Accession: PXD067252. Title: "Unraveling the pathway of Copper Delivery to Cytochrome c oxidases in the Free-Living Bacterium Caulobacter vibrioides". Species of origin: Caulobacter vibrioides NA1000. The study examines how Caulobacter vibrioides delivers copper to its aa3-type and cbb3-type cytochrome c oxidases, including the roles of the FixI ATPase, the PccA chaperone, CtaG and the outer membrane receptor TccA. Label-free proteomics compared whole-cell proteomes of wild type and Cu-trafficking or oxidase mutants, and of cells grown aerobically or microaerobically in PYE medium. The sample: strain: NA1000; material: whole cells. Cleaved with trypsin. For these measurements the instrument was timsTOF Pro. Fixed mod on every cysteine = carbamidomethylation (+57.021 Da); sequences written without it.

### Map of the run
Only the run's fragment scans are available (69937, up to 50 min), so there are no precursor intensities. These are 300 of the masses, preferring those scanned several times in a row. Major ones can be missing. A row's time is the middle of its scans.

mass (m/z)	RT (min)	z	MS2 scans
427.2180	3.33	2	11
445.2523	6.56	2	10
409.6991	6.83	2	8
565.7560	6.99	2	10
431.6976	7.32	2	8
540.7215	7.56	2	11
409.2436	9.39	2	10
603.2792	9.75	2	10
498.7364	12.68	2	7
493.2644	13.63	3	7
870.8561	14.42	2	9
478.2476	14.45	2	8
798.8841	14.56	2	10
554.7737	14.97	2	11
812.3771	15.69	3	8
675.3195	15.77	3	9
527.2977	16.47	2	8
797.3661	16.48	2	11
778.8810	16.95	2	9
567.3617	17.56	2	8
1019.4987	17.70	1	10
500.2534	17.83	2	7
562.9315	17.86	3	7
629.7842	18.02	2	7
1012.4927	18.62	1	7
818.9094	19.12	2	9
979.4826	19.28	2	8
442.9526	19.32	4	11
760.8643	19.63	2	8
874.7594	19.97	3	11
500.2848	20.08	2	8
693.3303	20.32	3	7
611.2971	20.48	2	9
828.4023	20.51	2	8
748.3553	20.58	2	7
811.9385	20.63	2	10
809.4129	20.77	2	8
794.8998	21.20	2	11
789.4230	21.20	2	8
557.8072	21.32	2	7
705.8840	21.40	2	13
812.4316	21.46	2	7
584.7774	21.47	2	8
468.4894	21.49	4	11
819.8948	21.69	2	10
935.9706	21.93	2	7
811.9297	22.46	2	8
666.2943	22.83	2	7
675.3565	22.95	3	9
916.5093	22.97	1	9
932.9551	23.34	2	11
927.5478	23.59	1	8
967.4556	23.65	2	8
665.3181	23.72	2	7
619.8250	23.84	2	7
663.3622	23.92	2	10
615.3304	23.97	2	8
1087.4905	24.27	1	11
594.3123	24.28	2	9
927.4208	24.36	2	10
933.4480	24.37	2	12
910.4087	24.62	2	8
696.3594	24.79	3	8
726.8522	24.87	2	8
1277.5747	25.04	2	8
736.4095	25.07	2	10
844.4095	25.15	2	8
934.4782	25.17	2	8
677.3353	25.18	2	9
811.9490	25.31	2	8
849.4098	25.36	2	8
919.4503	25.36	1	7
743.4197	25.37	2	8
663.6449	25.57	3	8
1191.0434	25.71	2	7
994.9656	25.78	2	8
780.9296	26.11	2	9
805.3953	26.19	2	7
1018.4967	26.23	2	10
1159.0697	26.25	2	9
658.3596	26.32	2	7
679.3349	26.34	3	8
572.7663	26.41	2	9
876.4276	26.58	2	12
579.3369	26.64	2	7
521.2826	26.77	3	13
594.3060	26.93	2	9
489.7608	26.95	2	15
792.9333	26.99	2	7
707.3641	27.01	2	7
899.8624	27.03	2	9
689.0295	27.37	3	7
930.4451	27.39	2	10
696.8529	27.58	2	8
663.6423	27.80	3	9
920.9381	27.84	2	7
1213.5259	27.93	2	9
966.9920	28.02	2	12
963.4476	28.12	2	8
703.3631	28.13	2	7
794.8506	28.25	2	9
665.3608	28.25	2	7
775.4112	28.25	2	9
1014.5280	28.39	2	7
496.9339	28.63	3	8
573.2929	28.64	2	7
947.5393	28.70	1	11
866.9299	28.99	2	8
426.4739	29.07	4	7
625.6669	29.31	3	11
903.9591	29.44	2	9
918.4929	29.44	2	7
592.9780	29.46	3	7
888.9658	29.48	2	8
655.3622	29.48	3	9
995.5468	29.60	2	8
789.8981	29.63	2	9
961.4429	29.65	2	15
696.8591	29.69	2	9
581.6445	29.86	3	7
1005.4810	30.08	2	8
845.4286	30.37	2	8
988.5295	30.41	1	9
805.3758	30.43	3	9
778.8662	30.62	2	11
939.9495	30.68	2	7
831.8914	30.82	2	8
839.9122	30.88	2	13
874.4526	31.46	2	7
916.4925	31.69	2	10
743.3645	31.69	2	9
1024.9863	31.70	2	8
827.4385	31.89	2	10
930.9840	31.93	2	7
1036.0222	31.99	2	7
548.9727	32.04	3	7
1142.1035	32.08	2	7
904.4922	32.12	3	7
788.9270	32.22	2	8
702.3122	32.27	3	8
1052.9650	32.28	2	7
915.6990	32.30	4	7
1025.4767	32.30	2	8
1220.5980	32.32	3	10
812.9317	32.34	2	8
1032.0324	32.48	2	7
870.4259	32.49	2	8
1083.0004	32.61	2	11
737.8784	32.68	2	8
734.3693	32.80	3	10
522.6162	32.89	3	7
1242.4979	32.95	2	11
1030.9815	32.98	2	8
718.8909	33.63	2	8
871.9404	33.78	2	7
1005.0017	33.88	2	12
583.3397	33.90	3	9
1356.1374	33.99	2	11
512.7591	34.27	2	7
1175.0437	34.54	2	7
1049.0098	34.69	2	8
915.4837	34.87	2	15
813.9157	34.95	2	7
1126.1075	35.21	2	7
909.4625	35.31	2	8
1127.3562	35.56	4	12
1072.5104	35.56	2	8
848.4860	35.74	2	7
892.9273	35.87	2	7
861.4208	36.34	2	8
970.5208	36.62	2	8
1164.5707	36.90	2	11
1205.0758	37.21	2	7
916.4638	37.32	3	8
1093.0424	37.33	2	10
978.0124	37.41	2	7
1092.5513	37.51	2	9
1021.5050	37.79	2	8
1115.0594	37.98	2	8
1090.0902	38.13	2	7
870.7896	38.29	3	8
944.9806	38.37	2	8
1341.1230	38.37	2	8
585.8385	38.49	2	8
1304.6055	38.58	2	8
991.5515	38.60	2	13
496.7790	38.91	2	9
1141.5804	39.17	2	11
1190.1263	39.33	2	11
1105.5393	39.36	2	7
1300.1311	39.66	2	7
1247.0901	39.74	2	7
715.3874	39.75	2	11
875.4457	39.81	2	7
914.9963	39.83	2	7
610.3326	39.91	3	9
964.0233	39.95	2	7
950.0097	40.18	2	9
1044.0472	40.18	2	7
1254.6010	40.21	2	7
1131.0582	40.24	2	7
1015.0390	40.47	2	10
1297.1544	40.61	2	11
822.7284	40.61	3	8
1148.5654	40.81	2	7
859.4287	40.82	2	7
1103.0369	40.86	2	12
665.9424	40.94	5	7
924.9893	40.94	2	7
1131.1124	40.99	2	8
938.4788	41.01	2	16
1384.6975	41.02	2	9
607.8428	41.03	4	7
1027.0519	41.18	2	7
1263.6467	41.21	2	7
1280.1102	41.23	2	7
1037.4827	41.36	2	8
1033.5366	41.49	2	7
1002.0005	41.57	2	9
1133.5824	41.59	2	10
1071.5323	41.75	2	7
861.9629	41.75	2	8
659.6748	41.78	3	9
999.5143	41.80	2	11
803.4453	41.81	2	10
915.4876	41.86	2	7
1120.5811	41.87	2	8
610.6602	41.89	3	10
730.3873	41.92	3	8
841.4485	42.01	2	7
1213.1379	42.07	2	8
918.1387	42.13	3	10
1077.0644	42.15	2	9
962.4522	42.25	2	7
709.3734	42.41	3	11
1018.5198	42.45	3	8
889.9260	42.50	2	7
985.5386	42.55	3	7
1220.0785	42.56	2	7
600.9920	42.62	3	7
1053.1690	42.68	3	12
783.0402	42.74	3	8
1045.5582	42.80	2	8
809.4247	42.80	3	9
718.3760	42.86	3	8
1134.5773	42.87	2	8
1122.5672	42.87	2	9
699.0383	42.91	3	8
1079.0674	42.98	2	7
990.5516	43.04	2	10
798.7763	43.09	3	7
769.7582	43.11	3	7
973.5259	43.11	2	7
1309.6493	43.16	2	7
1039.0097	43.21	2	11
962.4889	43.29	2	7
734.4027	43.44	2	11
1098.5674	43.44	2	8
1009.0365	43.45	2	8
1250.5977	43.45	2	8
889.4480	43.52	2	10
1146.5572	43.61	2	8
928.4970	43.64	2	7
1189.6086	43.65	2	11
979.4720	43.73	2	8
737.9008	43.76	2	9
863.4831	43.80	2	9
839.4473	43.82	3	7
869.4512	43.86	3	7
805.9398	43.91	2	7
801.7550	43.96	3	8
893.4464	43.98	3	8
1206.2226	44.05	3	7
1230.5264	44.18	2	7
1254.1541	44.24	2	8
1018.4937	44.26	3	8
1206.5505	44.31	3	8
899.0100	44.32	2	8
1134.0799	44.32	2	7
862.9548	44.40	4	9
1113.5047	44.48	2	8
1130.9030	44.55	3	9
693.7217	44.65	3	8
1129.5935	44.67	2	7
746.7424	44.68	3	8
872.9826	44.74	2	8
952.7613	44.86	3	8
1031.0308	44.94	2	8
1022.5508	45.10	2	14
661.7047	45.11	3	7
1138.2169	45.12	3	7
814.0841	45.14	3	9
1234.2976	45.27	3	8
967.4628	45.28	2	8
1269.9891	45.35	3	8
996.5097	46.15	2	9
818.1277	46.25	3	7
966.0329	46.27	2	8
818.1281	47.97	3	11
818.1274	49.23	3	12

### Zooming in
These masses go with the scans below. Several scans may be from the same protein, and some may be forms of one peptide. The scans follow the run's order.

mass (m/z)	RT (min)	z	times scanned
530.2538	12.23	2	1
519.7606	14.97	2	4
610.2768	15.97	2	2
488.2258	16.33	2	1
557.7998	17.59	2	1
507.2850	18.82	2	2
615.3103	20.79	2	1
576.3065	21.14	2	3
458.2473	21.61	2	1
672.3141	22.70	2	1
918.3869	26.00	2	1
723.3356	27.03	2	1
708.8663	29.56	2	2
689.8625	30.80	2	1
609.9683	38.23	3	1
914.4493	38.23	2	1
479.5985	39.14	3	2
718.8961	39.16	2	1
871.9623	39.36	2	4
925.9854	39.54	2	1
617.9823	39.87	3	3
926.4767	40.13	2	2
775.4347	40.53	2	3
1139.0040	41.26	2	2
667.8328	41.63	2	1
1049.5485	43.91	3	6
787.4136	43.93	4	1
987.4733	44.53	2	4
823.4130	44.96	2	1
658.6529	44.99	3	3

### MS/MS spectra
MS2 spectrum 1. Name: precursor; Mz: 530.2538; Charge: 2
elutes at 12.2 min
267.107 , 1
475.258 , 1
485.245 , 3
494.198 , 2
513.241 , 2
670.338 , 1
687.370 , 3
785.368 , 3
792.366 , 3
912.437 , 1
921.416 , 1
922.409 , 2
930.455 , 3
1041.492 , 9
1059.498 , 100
What each peak is: 687.370 (y5); 930.455 (y7 +QD); 670.338 (y5-NH3); 785.368 (y6-NH3); 912.437 (y7-H2O); 1059.498 (p)
Peptide: EQDRPCVR
How sure: 90%
From: Phosphomethylpyrimidine synthase (thiC, B8GX84)

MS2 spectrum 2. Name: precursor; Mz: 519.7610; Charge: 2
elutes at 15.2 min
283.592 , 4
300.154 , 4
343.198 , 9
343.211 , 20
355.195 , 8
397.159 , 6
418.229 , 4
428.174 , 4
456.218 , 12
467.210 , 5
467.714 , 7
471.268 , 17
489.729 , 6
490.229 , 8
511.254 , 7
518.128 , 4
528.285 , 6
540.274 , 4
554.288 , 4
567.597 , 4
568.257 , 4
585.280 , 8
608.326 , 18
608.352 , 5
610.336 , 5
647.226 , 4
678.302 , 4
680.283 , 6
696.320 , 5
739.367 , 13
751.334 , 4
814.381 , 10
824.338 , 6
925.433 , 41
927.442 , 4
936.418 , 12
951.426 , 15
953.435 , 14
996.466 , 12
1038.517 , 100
What each peak is: 343.211 (y3 +PAR); 471.268 (y4 +Q); 608.326 (y5 +H); 739.367 (y6 +M); 925.433 (y8 +GE); 300.154 (b3 +LGE); 568.257 (b5 +MH); 696.320 (b6 +Q); 678.302 (b6-H2O); 511.254 (p-NH3^2); 1038.517 (p)
Peptide: LGEMHQPAR
How sure: 99%
From: protein O-GlcNAc transferase (CCNA_01164, A0A0H3C799)

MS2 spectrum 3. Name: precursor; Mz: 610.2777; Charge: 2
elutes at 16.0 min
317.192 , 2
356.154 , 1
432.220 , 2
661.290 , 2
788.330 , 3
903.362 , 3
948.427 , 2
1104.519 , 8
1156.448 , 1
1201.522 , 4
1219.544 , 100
What each peak is: 317.192 (y3 +AAR); 432.220 (y4 +D); 661.290 (y6 +ND); 948.427 (y8 +TW); 1104.519 (y9 +R); 788.330 (b6); 903.362 (b7 +D); 356.154 (b3-NH3); 1219.544 (p)
Peptide: DRTWNDDAAR
How sure: 99%
From: Thioredoxin (CCNA_00109, A0A0H3C5Z7)

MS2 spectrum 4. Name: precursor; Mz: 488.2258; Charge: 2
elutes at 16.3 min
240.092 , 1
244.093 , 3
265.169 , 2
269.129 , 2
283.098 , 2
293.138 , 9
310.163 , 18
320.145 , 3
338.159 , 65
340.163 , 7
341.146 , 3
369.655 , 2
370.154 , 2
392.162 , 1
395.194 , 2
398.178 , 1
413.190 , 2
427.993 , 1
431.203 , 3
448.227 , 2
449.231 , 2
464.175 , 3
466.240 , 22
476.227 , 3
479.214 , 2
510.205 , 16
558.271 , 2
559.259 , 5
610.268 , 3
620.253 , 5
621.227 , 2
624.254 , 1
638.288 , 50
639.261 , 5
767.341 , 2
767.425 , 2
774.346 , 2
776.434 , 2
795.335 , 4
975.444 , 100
What each peak is: none
Peptide: no reliable match

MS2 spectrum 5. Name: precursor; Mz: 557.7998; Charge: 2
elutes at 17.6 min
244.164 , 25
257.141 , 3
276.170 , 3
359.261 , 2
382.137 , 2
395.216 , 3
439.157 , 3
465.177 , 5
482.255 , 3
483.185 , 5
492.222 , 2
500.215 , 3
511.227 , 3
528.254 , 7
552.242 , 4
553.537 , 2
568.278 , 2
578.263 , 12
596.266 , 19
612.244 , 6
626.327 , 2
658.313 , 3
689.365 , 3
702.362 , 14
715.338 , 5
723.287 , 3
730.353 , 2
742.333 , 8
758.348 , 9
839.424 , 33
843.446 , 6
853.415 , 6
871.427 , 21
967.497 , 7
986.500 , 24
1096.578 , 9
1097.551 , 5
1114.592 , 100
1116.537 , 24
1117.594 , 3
What each peak is: 244.164 (y2 +PK); 702.362 (y6); 839.424 (y7 +H); 986.500 (y8 +F); 276.170 (b2 +KF); 528.254 (b4 +HD); 758.348 (b6 +ET); 871.427 (b7 +L); 395.216 (b3-H2O); 511.227 (b4-NH3); 853.415 (b7-H2O); 730.353 (a6); 1114.592 (p); 382.137 (HDE internal); 483.185 (HDET internal)
Peptide: KFHDETLPK
How sure: 99%
From: Phosphomethylpyrimidine synthase (thiC, B8GX84)

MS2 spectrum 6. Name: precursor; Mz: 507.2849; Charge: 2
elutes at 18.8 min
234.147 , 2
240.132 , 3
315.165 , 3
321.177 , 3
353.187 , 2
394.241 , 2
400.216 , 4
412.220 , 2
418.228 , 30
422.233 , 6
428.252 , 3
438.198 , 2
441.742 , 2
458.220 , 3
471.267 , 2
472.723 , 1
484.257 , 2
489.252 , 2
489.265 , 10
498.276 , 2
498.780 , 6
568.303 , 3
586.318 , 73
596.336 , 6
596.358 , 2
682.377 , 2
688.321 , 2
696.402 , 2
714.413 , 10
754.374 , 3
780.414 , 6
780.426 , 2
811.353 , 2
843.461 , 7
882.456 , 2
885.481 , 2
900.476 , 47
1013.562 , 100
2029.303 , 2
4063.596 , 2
What each peak is: 234.147 (y2 +SK); 321.177 (y3 +S); 418.228 (y4 +P); 489.265 (y5 +A); 586.318 (y6 +P); 714.413 (y7 +K); 843.461 (y8 +E); 422.233 (y8^2); 900.476 (y9 +G); 428.252 (b4); 596.336 (b6 +PA); 780.426 (b8 +PS); 400.216 (y4-H2O); 568.303 (y6-H2O); 696.402 (y7-H2O); 882.456 (y9-H2O); 441.742 (y9-H2O^2); 498.276 (p-H2O^2); 498.780 (p-NH3^2); 1013.562 (p); 315.165 (GEK internal); 412.220 (GEKP internal)
Peptide: IGEKPAPSSK
How sure: 99%
From: Thioredoxin (CCNA_00109, A0A0H3C5Z7)

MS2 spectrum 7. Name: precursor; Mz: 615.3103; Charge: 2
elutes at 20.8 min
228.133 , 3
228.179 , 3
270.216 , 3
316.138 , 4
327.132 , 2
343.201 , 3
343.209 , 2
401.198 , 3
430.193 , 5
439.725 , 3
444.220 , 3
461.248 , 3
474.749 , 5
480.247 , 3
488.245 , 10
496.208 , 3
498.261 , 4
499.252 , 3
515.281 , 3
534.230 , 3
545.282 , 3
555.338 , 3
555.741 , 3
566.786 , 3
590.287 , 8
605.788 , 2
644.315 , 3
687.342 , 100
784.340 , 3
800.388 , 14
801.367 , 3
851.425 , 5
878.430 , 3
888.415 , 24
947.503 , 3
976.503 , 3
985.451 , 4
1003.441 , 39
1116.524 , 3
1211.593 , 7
What each peak is: 461.248 (y4); 590.287 (y5 +E); 687.342 (y6 +P); 401.198 (y7^2 +N); 888.415 (y8 +S); 1003.441 (y9 +D); 1116.524 (y10 +L); 444.220 (y4-NH3); 430.193 (LDSN internal)
Peptide: LLDSNPETNAR
How sure: 99%
From: protein O-GlcNAc transferase (CCNA_01164, A0A0H3C799)

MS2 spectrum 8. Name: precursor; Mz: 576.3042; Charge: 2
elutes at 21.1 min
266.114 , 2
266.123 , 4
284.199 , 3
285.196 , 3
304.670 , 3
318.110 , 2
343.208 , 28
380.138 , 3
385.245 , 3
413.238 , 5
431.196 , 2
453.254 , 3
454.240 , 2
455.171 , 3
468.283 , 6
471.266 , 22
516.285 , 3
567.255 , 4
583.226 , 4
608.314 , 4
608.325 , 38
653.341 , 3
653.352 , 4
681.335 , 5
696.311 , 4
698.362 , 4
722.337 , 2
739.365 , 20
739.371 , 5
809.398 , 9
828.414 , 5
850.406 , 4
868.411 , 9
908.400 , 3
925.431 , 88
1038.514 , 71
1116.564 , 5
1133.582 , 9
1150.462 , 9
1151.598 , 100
Relative to scan 2, the neutral mass is about 113.09 Da heavier. Recurring here: that scan's y3, y4, y5, y6 and y8. Shifted by that mass: scan 2's b3 to 413.238 (b4 here), b5 to 681.335 (b6 here), b6 to 809.398 (b7 here).
What each peak is: 343.208 (y3 +PAR); 471.266 (y4 +Q); 608.325 (y5 +H); 304.670 (y5^2); 739.365 (y6 +M); 868.411 (y7 +E); 925.431 (y8 +G); 1038.514 (y9 +L); 284.199 (b3 +LLG); 413.238 (b4 +E); 681.335 (b6 +MH); 809.398 (b7 +Q); 453.254 (y4-H2O); 454.240 (y4-NH3); 722.337 (y6-NH3); 850.406 (y7-H2O); 908.400 (y8-NH3); 385.245 (a4); 653.341 (a6); 1151.598 (p); 266.123 (HQ internal); 318.110 (GEM internal); 431.196 (LGEM internal); 455.171 (GEMH internal)
Peptide: LLGEMHQPAR
How sure: 99%
From: protein O-GlcNAc transferase (CCNA_01164, A0A0H3C799)

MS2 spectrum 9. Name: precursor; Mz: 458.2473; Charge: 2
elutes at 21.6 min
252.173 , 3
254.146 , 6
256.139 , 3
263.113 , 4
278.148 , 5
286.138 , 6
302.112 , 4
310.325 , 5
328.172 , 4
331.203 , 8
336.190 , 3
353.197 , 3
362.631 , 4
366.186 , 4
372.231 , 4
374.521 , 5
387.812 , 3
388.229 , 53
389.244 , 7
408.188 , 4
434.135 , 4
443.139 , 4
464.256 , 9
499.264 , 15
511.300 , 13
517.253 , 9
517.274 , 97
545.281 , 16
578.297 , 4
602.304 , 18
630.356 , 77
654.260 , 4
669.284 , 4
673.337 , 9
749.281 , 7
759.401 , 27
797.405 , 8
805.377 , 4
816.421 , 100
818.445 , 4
What each peak is: 331.203 (y3 +VGR); 388.229 (y4 +G); 517.274 (y5 +E); 630.356 (y6 +I); 759.401 (y7 +E); 816.421 (y8 +G); 286.138 (b3 +VGE); 499.264 (y5-H2O)
Peptide: VGEIEGVGR
How sure: 99%
From: Fumarylpyruvate hydrolase (CCNA_03682, A0A0H3CE09)

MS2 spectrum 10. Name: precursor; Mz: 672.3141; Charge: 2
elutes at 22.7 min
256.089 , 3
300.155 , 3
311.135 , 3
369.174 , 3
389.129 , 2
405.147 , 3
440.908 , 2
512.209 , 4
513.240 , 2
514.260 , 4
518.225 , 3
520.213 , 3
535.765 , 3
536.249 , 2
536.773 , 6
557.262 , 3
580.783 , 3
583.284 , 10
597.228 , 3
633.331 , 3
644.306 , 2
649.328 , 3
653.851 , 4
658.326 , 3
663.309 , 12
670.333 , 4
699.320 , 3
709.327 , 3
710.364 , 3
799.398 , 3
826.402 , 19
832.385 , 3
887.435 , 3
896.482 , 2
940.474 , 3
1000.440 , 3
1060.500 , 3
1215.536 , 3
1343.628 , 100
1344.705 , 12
What each peak is: 670.333 (y6); 663.309 (p-H2O^2); 1343.628 (p)
Peptide: QAPYVDDFFGGK
How sure: 60%
From: TonB-dependent receptor (CCNA_00607, A0A0H3C7D0), if the peptide is right

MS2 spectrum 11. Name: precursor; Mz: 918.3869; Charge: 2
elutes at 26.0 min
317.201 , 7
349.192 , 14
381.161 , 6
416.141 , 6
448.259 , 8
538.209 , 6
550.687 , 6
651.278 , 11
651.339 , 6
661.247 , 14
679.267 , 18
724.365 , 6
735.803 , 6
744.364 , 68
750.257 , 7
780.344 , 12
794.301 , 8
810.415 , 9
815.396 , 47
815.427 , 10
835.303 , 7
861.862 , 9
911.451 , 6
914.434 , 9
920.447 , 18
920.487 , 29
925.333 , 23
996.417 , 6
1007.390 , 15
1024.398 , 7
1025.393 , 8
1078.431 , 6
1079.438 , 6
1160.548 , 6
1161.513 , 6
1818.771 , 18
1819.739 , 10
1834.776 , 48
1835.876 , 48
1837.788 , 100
What each peak is: 349.192 (y3 +MAK); 448.259 (y4 +V); 810.415 (y7 +QAY); 911.451 (y8 +T); 925.333 (b8)
Peptide: NYTSDDDNTQAYVMAK
How sure: 90%
From: TonB-dependent receptor (CCNA_00607, A0A0H3C7D0)

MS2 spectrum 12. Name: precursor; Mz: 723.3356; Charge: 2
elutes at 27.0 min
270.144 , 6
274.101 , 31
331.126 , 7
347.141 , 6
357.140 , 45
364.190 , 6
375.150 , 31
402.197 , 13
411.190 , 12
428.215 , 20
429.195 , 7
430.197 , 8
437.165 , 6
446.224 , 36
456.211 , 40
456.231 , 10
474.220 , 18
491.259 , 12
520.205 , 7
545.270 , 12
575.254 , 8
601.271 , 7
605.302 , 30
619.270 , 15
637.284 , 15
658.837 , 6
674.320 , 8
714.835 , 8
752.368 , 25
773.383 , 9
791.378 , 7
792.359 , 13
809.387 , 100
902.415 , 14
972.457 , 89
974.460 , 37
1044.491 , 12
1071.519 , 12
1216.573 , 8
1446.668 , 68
What each peak is: 491.259 (y5); 605.302 (y6 +N); 752.368 (y7 +F); 809.387 (y8 +G); 972.457 (y9 +Y); 1071.519 (y10 +V); 274.101 (b3 +TGD); 375.150 (b4 +T); 474.220 (b5 +V); 637.284 (b6 +Y); 791.378 (y8-H2O); 792.359 (y8-NH3); 357.140 (b4-H2O); 456.211 (b5-H2O); 619.270 (b6-H2O); 446.224 (a5); 714.835 (p-NH3^2)
Peptide: TGDTVYGFNSTAGR
How sure: 99%
From: Secreted protease sapA (sapA, A0A0H3C6K3)

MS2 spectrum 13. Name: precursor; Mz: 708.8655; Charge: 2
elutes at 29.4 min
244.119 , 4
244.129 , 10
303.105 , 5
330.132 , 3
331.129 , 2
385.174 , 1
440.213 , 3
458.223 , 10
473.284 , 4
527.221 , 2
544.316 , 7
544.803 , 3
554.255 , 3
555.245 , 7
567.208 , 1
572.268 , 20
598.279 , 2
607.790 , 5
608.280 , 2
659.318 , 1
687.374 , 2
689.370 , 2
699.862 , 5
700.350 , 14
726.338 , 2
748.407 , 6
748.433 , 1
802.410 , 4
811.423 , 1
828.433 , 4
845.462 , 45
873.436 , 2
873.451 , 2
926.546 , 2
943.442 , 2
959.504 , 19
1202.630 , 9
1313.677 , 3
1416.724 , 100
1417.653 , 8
What each peak is: 473.284 (y4); 544.316 (y5 +A); 748.407 (y7 +GF); 845.462 (y8 +P); 959.504 (y9 +N); 1202.630 (y11 +DK); 330.132 (b3 +DVD); 458.223 (b4 +K); 572.268 (b5 +N); 726.338 (b7 +PG); 828.433 (y8-NH3); 440.213 (b4-H2O); 554.255 (b5-H2O); 555.245 (b5-NH3); 699.862 (p-H2O^2); 700.350 (p-NH3^2); 1416.724 (p); 244.129 (DK internal)
Peptide: DVDKNPGFAGQLR
How sure: 99%
From: Thioredoxin (CCNA_00109, A0A0H3C5Z7)

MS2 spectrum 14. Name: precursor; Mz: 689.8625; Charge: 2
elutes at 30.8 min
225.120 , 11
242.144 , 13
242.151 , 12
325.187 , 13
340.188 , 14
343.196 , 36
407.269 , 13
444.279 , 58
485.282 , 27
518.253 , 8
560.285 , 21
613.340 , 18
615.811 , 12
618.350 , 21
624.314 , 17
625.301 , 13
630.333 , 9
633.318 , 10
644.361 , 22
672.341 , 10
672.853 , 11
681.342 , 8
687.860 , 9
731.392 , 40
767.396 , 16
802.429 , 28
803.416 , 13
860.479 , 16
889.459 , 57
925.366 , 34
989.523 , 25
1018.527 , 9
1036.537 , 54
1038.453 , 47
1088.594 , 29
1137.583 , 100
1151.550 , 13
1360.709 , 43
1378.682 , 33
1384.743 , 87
What each peak is: 444.279 (y4); 644.361 (y6 +AE); 731.392 (y7 +S); 802.429 (y8 +A); 889.459 (y9 +S); 1036.537 (y10 +F); 1137.583 (y11 +T); 633.318 (y12^2 +Q); 242.151 (b2 +LQ); 343.196 (b3 +T); 1018.527 (y10-H2O); 560.285 (y11-H2O^2); 624.314 (y12-H2O^2); 225.120 (b2-NH3); 325.187 (b3-H2O); 630.333 (b6-H2O); 681.342 (p-NH3^2); 340.188 (EPL internal)
Peptide: LQTFSASAEPLSK
How sure: 99%
From: Secreted protease sapA (sapA, A0A0H3C6K3)

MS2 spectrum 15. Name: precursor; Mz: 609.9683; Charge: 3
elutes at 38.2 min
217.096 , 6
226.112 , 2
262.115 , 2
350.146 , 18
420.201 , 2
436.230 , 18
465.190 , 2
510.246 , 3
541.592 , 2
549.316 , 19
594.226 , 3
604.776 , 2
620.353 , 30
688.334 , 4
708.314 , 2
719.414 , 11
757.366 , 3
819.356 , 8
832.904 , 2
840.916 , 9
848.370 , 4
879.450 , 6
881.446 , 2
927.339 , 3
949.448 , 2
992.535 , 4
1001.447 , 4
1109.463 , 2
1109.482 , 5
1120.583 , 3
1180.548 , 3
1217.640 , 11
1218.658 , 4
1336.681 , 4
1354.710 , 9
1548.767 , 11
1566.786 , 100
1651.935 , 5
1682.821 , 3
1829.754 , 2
What each peak is: 436.230 (y3 +FNR); 549.316 (y4 +L); 620.353 (y5 +A); 719.414 (y6 +V); 879.450 (y7 +C); 992.535 (y8 +L); 1120.583 (y9 +Q); 1217.640 (y10 +P); 1354.710 (y11 +H); 1566.786 (y13 +PD); 840.916 (y14^2 +N); 262.115 (b2 +FN); 708.314 (b6); 949.448 (b8 +QL); 1109.482 (b9 +C); 604.776 (b10^2 +V); 1548.767 (y13-H2O); 594.226 (b5-NH3); 819.356 (b7-NH3); 688.334 (b12-NH3^2); 350.146 (PDH internal)
Peptide: FNPDHPQLCVALFNR
How sure: 99%
From: protein O-GlcNAc transferase (CCNA_01164, A0A0H3C799)

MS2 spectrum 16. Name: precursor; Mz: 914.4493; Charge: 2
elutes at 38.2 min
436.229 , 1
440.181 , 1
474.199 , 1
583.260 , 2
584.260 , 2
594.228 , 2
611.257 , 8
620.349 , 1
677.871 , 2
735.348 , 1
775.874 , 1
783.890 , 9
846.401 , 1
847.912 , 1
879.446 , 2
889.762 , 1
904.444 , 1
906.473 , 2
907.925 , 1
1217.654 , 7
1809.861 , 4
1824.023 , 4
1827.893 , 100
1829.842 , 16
Same neutral mass as scan 15, in a different charge state and at about the same time. Recurring here: that scan's y3, y5, y7 and y10.
What each peak is: 436.229 (y3 +FNR); 620.349 (y5 +AL); 879.446 (y7 +CV); 1217.654 (y10 +PQL); 783.890 (y13^2 +PDH); 474.199 (b4); 611.257 (b5 +H); 594.228 (b5-NH3); 583.260 (a5); 1827.893 (p)
Peptide: FNPDHPQLCVALFNR
How sure: 90%
From: protein O-GlcNAc transferase (CCNA_01164, A0A0H3C799)

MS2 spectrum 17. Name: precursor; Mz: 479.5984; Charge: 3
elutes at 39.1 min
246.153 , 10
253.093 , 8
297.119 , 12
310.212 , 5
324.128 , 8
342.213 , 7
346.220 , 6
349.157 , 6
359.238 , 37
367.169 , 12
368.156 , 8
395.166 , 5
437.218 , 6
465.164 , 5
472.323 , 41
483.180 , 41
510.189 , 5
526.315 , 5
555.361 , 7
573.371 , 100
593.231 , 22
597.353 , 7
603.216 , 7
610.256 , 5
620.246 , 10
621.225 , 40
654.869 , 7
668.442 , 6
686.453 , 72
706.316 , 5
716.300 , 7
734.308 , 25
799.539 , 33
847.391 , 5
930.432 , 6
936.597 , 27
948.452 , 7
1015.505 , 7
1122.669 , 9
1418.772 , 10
What each peak is: 246.153 (y2 +AR); 359.238 (y3 +I); 472.323 (y4 +I); 573.371 (y5 +T); 686.453 (y6 +L); 799.539 (y7 +L); 936.597 (y8 +H); 526.315 (y9^2 +D); 1122.669 (y10 +A); 597.353 (y11^2 +A); 654.869 (y12^2 +D); 342.213 (y3-NH3); 555.361 (y5-H2O); 668.442 (y6-H2O); 297.119 (b3-H2O); 368.156 (b4-H2O); 483.180 (b5-H2O); 620.246 (b6-H2O); 621.225 (b6-NH3); 734.308 (b7-NH3); 367.169 (b7-H2O^2); 847.391 (b8-NH3); 253.093 (DH internal); 324.128 (ADH internal); 395.166 (AADH internal)
Peptide: QDAADHLLTIIAR
How sure: 99%
From: Thioredoxin (CCNA_00109, A0A0H3C5Z7)

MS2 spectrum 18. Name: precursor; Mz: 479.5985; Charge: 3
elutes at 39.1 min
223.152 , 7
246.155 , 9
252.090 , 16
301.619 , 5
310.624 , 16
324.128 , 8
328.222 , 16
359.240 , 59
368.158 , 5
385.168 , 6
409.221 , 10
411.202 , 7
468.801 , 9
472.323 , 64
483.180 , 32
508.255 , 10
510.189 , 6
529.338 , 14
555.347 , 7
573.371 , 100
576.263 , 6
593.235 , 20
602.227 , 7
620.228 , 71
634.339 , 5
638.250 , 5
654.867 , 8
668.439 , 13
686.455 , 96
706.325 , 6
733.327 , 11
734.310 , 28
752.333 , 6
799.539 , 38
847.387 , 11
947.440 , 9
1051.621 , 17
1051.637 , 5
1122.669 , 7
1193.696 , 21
Same precursor as scan 17 and at about the same time. The peaks in common include that scan's y2, y3, y4, y5, y6, y7, y10 and y12^2.
What each peak is: 246.155 (y2 +AR); 359.240 (y3 +I); 472.323 (y4 +I); 573.371 (y5 +T); 686.455 (y6 +L); 799.539 (y7 +L); 468.801 (y8^2 +H); 1051.621 (y9 +D); 1122.669 (y10 +A); 1193.696 (y11 +A); 654.867 (y12^2 +D); 638.250 (b6); 668.439 (y6-H2O); 368.158 (b4-H2O); 483.180 (b5-H2O); 310.624 (b6-H2O^2); 733.327 (b7-H2O); 734.310 (b7-NH3); 847.387 (b8-NH3); 324.128 (ADH internal); 328.222 (LLT internal)
Peptide: QDAADHLLTIIAR
How sure: 99%
From: Thioredoxin (CCNA_00109, A0A0H3C5Z7)

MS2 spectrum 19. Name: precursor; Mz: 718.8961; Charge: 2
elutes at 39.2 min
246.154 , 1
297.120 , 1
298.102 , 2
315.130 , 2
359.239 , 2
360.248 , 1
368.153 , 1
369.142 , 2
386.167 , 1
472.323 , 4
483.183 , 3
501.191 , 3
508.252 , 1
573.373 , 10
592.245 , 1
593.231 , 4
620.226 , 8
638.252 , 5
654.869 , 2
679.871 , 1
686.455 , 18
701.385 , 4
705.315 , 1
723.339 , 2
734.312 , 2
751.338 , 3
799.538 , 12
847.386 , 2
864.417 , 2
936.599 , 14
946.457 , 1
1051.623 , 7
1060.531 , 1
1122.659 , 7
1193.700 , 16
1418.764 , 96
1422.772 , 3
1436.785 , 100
The same neutral mass as scan 18, in a different charge state and at about the same time. The peaks in common include scan 18's y4, y5, y6, y7, y9, y10, y11 and y12^2.
What each peak is: 246.154 (y2 +AR); 359.239 (y3 +I); 472.323 (y4 +I); 573.373 (y5 +T); 686.455 (y6 +L); 799.538 (y7 +L); 936.599 (y8 +H); 1051.623 (y9 +D); 1122.659 (y10 +A); 1193.700 (y11 +A); 654.869 (y12^2 +D); 315.130 (b3 +QDA); 386.167 (b4 +A); 501.191 (b5 +D); 638.252 (b6 +H); 751.338 (b7 +L); 864.417 (b8 +L); 297.120 (b3-H2O); 298.102 (b3-NH3); 368.153 (b4-H2O); 369.142 (b4-NH3); 483.183 (b5-H2O); 734.312 (b7-NH3); 847.386 (b8-NH3); 1060.531 (b10-H2O); 723.339 (a7); 1436.785 (p)
Peptide: QDAADHLLTIIAR
How sure: 99%
From: Thioredoxin (CCNA_00109, A0A0H3C5Z7)

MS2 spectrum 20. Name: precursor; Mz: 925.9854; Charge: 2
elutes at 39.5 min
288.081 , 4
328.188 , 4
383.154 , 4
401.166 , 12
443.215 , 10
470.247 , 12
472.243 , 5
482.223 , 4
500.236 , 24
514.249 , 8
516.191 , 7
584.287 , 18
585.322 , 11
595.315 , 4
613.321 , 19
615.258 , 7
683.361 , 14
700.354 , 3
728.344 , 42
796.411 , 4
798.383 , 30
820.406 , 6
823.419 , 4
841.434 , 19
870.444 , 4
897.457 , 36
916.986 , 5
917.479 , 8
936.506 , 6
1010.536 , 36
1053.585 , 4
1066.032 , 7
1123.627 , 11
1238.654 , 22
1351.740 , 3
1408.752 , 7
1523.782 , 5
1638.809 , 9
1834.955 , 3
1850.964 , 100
What each peak is: 470.247 (y4); 584.287 (y5 +N); 683.361 (y6 +V); 798.383 (y7 +D); 897.457 (y8 +V); 1010.536 (y9 +L); 1123.627 (y10 +I); 1238.654 (y11 +D); 1351.740 (y12 +I); 1408.752 (y13 +G); 1523.782 (y14 +D); 1638.809 (y15 +D); 328.188 (b3 +IVD); 443.215 (b4 +D); 500.236 (b5 +G); 613.321 (b6 +I); 728.344 (b7 +D); 841.434 (b8 +I); 1053.585 (b10 +LV); 482.223 (b5-H2O); 595.315 (b6-H2O); 823.419 (b8-H2O); 936.506 (b9-H2O); 472.243 (a5); 585.322 (a6); 700.354 (a7); 916.986 (p-H2O^2); 917.479 (p-NH3^2); 1850.964 (p); 288.081 (DDG internal); 401.166 (DDGI internal)
Peptide: IVDDGIDILVDVNGHTR
How sure: 99%
From: protein O-GlcNAc transferase (CCNA_01164, A0A0H3C799)

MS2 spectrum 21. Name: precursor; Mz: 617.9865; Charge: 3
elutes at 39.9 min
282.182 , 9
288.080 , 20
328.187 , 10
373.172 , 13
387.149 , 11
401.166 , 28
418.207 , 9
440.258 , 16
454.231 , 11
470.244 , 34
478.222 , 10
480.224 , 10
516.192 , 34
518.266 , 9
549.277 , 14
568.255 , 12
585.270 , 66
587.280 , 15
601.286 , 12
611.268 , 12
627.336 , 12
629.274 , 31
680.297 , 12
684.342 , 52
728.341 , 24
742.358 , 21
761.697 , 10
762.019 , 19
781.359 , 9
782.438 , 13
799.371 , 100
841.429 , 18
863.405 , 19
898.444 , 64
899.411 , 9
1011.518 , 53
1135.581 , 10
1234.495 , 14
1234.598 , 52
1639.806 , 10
Compared with scan 20, this peptide measures about 0.98 Da heavier. Shared peaks include scan 20's b3, b7, b8 and y4. Shifted by that mass: scan 20's y5 to 585.270, y6 to 684.342, y7 to 799.371, y8 to 898.444, y9 to 1011.518.
What each peak is: 470.244 (y4); 585.270 (y5 +N(deam)); 684.342 (y6 +V); 799.371 (y7 +D); 898.444 (y8 +V); 1011.518 (y9 +L); 1639.806 (y15); 328.187 (b3 +IVD); 728.341 (b7); 841.429 (b8 +I); 568.255 (y5-NH3); 781.359 (y7-H2O); 288.080 (DDG internal); 387.149 (VDDG internal); 401.166 (DDGI internal)
Peptide: IVDDGIDILVDVN(deam)GHTR
How sure: 98%
From: protein O-GlcNAc transferase (CCNA_01164, A0A0H3C799)

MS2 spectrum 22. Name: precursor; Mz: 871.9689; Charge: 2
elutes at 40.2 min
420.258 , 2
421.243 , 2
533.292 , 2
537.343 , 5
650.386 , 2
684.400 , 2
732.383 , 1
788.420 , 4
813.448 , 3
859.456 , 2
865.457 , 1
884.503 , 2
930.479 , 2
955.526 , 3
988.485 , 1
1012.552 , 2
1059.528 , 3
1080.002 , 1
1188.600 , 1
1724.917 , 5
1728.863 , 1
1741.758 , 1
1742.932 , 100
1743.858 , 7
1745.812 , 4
What each peak is: 533.292 (y5); 788.420 (y8 +GPT); 859.456 (y9 +A); 930.479 (y10 +A); 1059.528 (y11 +E); 537.343 (b5); 684.400 (b6 +F); 813.448 (b7 +E); 884.503 (b8 +A); 955.526 (b9 +A); 1012.552 (b10 +G); 1188.600 (y12-H2O); 420.258 (b4-H2O); 421.243 (b4-NH3); 1742.932 (p)
Peptide: QLLT(-h2o)VFEAAGPTSEVAK
How sure: 35%
From: Thioredoxin (CCNA_00109, A0A0H3C5Z7), if the peptide is right

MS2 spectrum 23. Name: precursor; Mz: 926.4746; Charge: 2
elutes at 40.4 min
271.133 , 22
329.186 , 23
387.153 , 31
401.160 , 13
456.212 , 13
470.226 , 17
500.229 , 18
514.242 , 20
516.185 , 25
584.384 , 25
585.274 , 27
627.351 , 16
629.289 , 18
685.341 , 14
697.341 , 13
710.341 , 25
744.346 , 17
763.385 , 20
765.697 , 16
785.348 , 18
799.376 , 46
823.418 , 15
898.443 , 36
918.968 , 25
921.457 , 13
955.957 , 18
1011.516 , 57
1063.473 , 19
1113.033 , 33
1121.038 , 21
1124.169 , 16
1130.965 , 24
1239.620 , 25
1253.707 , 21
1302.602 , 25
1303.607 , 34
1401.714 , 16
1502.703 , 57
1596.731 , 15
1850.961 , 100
Same neutral mass as scan 21, at another charge. The peaks in common include scan 21's y5, y7, y8 and y9.
What each peak is: 585.274 (y5); 799.376 (y7 +DV); 898.443 (y8 +V); 1011.516 (y9 +L); 1239.620 (y11 +DI); 500.229 (b5); 710.341 (b7-H2O); 823.418 (b8-H2O)
Peptide: IVDDGIDILVDVN(deam)GHTR
How sure: 75%
From: protein O-GlcNAc transferase (CCNA_01164, A0A0H3C799), if the peptide is right

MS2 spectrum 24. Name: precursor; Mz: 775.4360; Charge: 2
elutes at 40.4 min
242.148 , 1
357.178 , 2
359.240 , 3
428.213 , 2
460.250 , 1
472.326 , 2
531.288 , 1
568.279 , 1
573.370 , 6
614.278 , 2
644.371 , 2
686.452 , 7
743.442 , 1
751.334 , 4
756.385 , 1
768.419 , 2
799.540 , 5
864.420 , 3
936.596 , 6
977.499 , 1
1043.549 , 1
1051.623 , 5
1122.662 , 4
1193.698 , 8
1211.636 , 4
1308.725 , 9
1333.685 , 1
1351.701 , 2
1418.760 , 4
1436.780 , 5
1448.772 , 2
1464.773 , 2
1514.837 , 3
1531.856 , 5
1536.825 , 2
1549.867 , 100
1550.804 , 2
Against scan 19, the neutral mass is about 113.08 Da heavier. The peaks in common include scan 19's y4, y5, y6, y7, y8, y9, y10 and y11. Moved by the same mass: that scan's b3 to 428.213 (b4 here), b5 to 614.278 (b6 here), b6 to 751.334 (b7 here), b7 to 864.420 (b8 here), b8 to 977.499 (b9 here).
What each peak is: 359.240 (y3 +IAR); 472.326 (y4 +I); 573.370 (y5 +T); 686.452 (y6 +L); 799.540 (y7 +L); 936.596 (y8 +H); 1051.623 (y9 +D); 1122.662 (y10 +A); 1193.698 (y11 +A); 1308.725 (y12 +D); 1436.780 (y13 +Q); 242.148 (b2 +LQ); 357.178 (b3 +D); 428.213 (b4 +A); 614.278 (b6 +AD); 751.334 (b7 +H); 864.420 (b8 +L); 977.499 (b9 +L); 1418.760 (y13-H2O); 1549.867 (p)
Peptide: LQDAADHLLTIIAR
How sure: 99%
From: Thioredoxin (CCNA_00109, A0A0H3C5Z7)
Looks chimeric with: KAGEEGLAPHFITIANIQPADGGAVIAAGNAK [z=4] - 460.250 (y5); 531.288 (y6); 644.371 (y7); 743.442 (y8); 756.385 (b8); 1043.549 (y12); 1211.636 (y14); 1351.701 (b13); 1464.773 (b14)

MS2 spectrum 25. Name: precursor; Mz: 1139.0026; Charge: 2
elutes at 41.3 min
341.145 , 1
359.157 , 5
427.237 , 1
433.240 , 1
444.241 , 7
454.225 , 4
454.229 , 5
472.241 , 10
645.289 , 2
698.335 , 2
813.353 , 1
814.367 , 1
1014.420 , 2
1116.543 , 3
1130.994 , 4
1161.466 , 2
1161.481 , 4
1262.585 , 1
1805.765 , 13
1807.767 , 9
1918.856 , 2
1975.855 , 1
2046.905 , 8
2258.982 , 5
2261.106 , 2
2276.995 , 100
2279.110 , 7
What each peak is: 433.240 (y4); 1014.420 (y8); 1161.481 (y9 +F); 1805.765 (y15); 1918.856 (y16 +L); 1975.855 (y17 +G); 2046.905 (y18 +A); 359.157 (b4); 472.241 (b5 +L); 698.335 (b7 +PE); 341.145 (b4-H2O); 454.229 (b5-H2O); 2276.995 (p); 645.289 (PEDGFV internal)
Peptide: TEAGLPEDGFVFCCFNGTQK
How sure: 90%
From: protein O-GlcNAc transferase (CCNA_01164, A0A0H3C799)

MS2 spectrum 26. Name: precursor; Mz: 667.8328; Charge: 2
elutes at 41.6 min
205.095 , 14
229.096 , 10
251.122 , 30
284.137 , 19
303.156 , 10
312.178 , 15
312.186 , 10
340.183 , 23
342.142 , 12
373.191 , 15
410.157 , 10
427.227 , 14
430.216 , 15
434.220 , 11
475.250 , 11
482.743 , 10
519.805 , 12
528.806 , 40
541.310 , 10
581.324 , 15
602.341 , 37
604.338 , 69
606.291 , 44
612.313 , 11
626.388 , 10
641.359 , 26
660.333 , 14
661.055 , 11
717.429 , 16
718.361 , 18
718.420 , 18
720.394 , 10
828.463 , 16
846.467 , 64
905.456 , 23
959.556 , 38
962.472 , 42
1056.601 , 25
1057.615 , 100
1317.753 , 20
What each peak is: 475.250 (y5); 606.291 (y6 +M); 905.456 (y8 +WL); 962.472 (y9 +G); 373.191 (b4); 430.216 (b5 +G)
Peptide: AAMVGWLMAEAGK
How sure: 90%
From: Secreted protease sapA (sapA, A0A0H3C6K3)
Looks chimeric with: MFPLEIQTLSR [z=2] - 604.338 (y5); 717.429 (y6); 846.467 (y7); 959.556 (y8); 1056.601 (y9)

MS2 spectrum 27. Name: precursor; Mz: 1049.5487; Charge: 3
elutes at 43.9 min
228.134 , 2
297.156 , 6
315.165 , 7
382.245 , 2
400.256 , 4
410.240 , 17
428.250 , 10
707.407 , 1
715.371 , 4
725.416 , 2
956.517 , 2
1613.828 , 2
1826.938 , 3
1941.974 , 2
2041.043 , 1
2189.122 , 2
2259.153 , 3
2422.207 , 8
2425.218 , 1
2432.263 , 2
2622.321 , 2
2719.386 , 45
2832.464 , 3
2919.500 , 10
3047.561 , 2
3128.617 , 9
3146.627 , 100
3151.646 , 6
What each peak is: 715.371 (y6); 956.517 (y9 +GAL); 1613.828 (y15); 1826.938 (y17 +GR); 1941.974 (y18 +D); 2041.043 (y19 +V); 2259.153 (y21 +AF); 2422.207 (y22 +Y); 2622.321 (y24 +TV); 2719.386 (y25 +P); 2832.464 (y26 +I); 2919.500 (y27 +S); 3047.561 (y28 +Q); 228.134 (b2 +VQ); 315.165 (b3 +S); 428.250 (b4 +I); 725.416 (b7 +PTV); 2432.263 (b23); 297.156 (b3-H2O); 410.240 (b4-H2O); 707.407 (b7-H2O); 400.256 (a4); 3146.627 (p)
Peptide: VQSIPTVYAFVDGRPVDAFQGALPESQVR
How sure: 90%
From: Thioredoxin (CCNA_00109, A0A0H3C5Z7)

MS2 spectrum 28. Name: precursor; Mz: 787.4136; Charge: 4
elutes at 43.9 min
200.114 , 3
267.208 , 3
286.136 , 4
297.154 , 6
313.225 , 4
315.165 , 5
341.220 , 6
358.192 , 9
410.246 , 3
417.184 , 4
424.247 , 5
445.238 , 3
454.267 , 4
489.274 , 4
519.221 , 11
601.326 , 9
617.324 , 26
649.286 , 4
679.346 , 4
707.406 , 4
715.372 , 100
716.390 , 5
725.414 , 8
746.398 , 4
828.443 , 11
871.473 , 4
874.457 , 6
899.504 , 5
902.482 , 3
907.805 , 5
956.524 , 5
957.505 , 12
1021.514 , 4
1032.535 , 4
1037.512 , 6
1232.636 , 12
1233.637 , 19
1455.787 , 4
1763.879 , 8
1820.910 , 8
Same neutral mass as scan 27, at another charge and at about the same time. The peaks in common include that scan's b3, b7, y6 and y9.
What each peak is: 489.274 (y4); 715.372 (y6 +PE); 358.192 (y6^2); 828.443 (y7 +L); 899.504 (y8 +A); 956.524 (y9 +G); 315.165 (b3 +VQS); 725.414 (b7); 297.154 (b3-H2O); 410.246 (b4-H2O); 707.406 (b7-H2O); 871.473 (b8-NH3); 286.136 (VDA internal); 679.346 (PTVYAF internal)
Peptide: VQSIPTVYAFVDGRPVDAFQGALPESQVR
How sure: 90%
From: Thioredoxin (CCNA_00109, A0A0H3C5Z7)
Looks chimeric with: VAGLPVYQLLGGACR [z=2] - 746.398 (y7); 874.457 (y8); 1037.512 (y9); 1233.637 (y11)

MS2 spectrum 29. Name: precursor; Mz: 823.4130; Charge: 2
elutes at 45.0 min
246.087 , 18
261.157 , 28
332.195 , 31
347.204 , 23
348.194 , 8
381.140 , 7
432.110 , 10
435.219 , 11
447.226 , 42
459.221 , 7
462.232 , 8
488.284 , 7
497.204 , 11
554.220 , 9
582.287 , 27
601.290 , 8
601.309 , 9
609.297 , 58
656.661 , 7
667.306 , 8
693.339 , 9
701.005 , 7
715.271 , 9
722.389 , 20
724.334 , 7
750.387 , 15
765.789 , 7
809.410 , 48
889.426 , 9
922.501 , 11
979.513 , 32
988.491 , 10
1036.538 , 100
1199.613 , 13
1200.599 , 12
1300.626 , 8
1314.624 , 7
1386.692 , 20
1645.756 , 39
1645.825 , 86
What each peak is: 347.204 (y3 +ATR); 462.232 (y4 +D); 609.297 (y5 +F); 722.389 (y6 +L); 809.410 (y7 +S); 922.501 (y8 +L); 979.513 (y9 +G); 1036.538 (y10 +G); 1199.613 (y11 +Y); 1314.624 (y12 +D); 693.339 (y13^2 +A); 261.157 (b2 +FL); 332.195 (b3 +A); 447.226 (b4 +D); 667.306 (b6 +YG); 724.334 (b7 +G); 1645.825 (p); 348.194 (SLF internal)
Peptide: FLADYGGLSLFDATR
How sure: 99%
From: Secreted protease sapA (sapA, A0A0H3C6K3)

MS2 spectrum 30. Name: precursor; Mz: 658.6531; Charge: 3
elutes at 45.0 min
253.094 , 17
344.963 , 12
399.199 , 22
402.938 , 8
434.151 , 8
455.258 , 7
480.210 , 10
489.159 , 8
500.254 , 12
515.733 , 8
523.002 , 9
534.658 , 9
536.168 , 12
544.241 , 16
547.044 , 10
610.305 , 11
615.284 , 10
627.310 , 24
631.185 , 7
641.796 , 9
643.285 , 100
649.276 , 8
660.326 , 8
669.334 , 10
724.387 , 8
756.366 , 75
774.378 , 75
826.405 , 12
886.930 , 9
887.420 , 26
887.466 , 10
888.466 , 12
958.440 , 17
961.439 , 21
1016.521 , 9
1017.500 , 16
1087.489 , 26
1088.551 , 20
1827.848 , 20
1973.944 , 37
What each peak is: 399.199 (y3 +HDK); 627.310 (y5 +EV); 774.378 (y6 +F); 887.466 (y7 +L); 1016.521 (y8 +E); 253.094 (b2 +DH); 643.285 (b6); 756.366 (b7 +L); 887.420 (b8 +M); 958.440 (b9 +A); 1087.489 (b10 +E); 544.241 (b10^2); 1827.848 (b16); 1973.944 (p)
Peptide: DHAVGYLMAELFEVHDK
How sure: 99%
From: protein O-GlcNAc transferase (CCNA_01164, A0A0H3C799)

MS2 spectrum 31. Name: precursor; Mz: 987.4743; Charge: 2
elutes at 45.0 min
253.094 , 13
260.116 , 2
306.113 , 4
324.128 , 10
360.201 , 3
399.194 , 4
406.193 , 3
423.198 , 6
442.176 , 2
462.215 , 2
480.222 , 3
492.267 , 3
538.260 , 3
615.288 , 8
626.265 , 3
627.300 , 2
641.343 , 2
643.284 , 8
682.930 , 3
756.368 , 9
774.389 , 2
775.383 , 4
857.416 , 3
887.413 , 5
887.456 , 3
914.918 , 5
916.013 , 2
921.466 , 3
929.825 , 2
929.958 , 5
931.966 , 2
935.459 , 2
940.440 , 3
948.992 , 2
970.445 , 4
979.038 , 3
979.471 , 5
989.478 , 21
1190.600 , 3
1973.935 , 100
Same neutral mass as scan 30, in a different charge state and at about the same time. Recurring here: scan 30's b2, b6, b7, b8, y3, y5, y6 and y7.
What each peak is: 399.194 (y3 +HDK); 627.300 (y5 +EV); 774.389 (y6 +F); 887.456 (y7 +L); 929.958 (y16^2); 253.094 (b2 +DH); 324.128 (b3 +A); 423.198 (b4 +V); 480.222 (b5 +G); 643.284 (b6 +Y); 756.368 (b7 +L); 887.413 (b8 +M); 921.466 (y16-NH3^2); 462.215 (b5-H2O); 940.440 (b9-H2O); 615.288 (a6); 1973.935 (p)
Peptide: DHAVGYLMAELFEVHDK
How sure: 99%
From: protein O-GlcNAc transferase (CCNA_01164, A0A0H3C799)

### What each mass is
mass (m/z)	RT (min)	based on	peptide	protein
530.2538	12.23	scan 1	EQDRPCVR	thiC
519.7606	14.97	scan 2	LGEMHQPAR	protein O-GlcNAc transferase (A0A0H3C799)
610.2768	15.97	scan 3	DRTWNDDAAR	Thioredoxin (A0A0H3C5Z7)
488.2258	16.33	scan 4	no label	-
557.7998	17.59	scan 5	KFHDETLPK	thiC
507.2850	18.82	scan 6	IGEKPAPSSK	Thioredoxin (A0A0H3C5Z7)
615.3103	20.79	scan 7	LLDSNPETNAR	protein O-GlcNAc transferase (A0A0H3C799)
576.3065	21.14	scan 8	LLGEMHQPAR	protein O-GlcNAc transferase (A0A0H3C799)
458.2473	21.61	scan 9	VGEIEGVGR	Fumarylpyruvate hydrolase (A0A0H3CE09)
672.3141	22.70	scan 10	QAPYVDDFFGGK (uncertain)	TonB-dependent receptor (A0A0H3C7D0), if the peptide is right
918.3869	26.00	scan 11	NYTSDDDNTQAYVMAK	TonB-dependent receptor (A0A0H3C7D0)
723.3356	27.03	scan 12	TGDTVYGFNSTAGR	sapA
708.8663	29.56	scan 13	DVDKNPGFAGQLR	Thioredoxin (A0A0H3C5Z7)
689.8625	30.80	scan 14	LQTFSASAEPLSK	sapA
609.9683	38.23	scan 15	FNPDHPQLCVALFNR	protein O-GlcNAc transferase (A0A0H3C799)
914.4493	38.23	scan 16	FNPDHPQLCVALFNR	protein O-GlcNAc transferase (A0A0H3C799)
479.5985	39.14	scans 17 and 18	QDAADHLLTIIAR	Thioredoxin (A0A0H3C5Z7)
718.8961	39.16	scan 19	QDAADHLLTIIAR	Thioredoxin (A0A0H3C5Z7)
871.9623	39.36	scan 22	QLLT(-h2o)VFEAAGPTSEVAK (only a guess)	Thioredoxin (A0A0H3C5Z7), if the peptide is right
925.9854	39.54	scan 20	IVDDGIDILVDVNGHTR	protein O-GlcNAc transferase (A0A0H3C799)
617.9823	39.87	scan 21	IVDDGIDILVDVN(deam)GHTR	protein O-GlcNAc transferase (A0A0H3C799)
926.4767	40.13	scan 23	IVDDGIDILVDVN(deam)GHTR (uncertain)	protein O-GlcNAc transferase (A0A0H3C799), if the peptide is right
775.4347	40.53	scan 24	LQDAADHLLTIIAR	Thioredoxin (A0A0H3C5Z7)
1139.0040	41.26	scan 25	TEAGLPEDGFVFCCFNGTQK	protein O-GlcNAc transferase (A0A0H3C799)
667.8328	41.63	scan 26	AAMVGWLMAEAGK	sapA
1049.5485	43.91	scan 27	VQSIPTVYAFVDGRPVDAFQGALPESQVR	Thioredoxin (A0A0H3C5Z7)
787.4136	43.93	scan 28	VQSIPTVYAFVDGRPVDAFQGALPESQVR	Thioredoxin (A0A0H3C5Z7)
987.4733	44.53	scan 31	DHAVGYLMAELFEVHDK	protein O-GlcNAc transferase (A0A0H3C799)
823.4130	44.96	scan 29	FLADYGGLSLFDATR	sapA
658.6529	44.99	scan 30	DHAVGYLMAELFEVHDK	protein O-GlcNAc transferase (A0A0H3C799)

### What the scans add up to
- Scans 1 and 5: 2 peptides of Phosphomethylpyrimidine synthase (thiC, B8GX84). These scans cover residues 158-165 and 544-552 of its 612 residues.
- Scans 2, 7, 8, 15, 16, 20, 21, 25, 30 and 31: 7 peptides of protein O-GlcNAc transferase (CCNA_01164, A0A0H3C799). These scans cover residues 49-63, 142-151, 262-278, 322-338, 413-432 and 455-465 of its 672 residues. Scan 23 may belong here too.
- Scans 3, 6, 13, 17, 18, 19, 24, 27 and 28: 6 peptides of Thioredoxin (CCNA_00109, A0A0H3C5Z7). These scans cover residues 4-13, 74-115 and 246-269 of its 299 residues. Scan 22 may belong here too.
- Scans 12, 14, 26 and 29: 4 peptides of Secreted protease sapA (sapA, A0A0H3C6K3). These scans cover residues 271-284, 447-459, 551-565 and 607-619 of its 658 residues.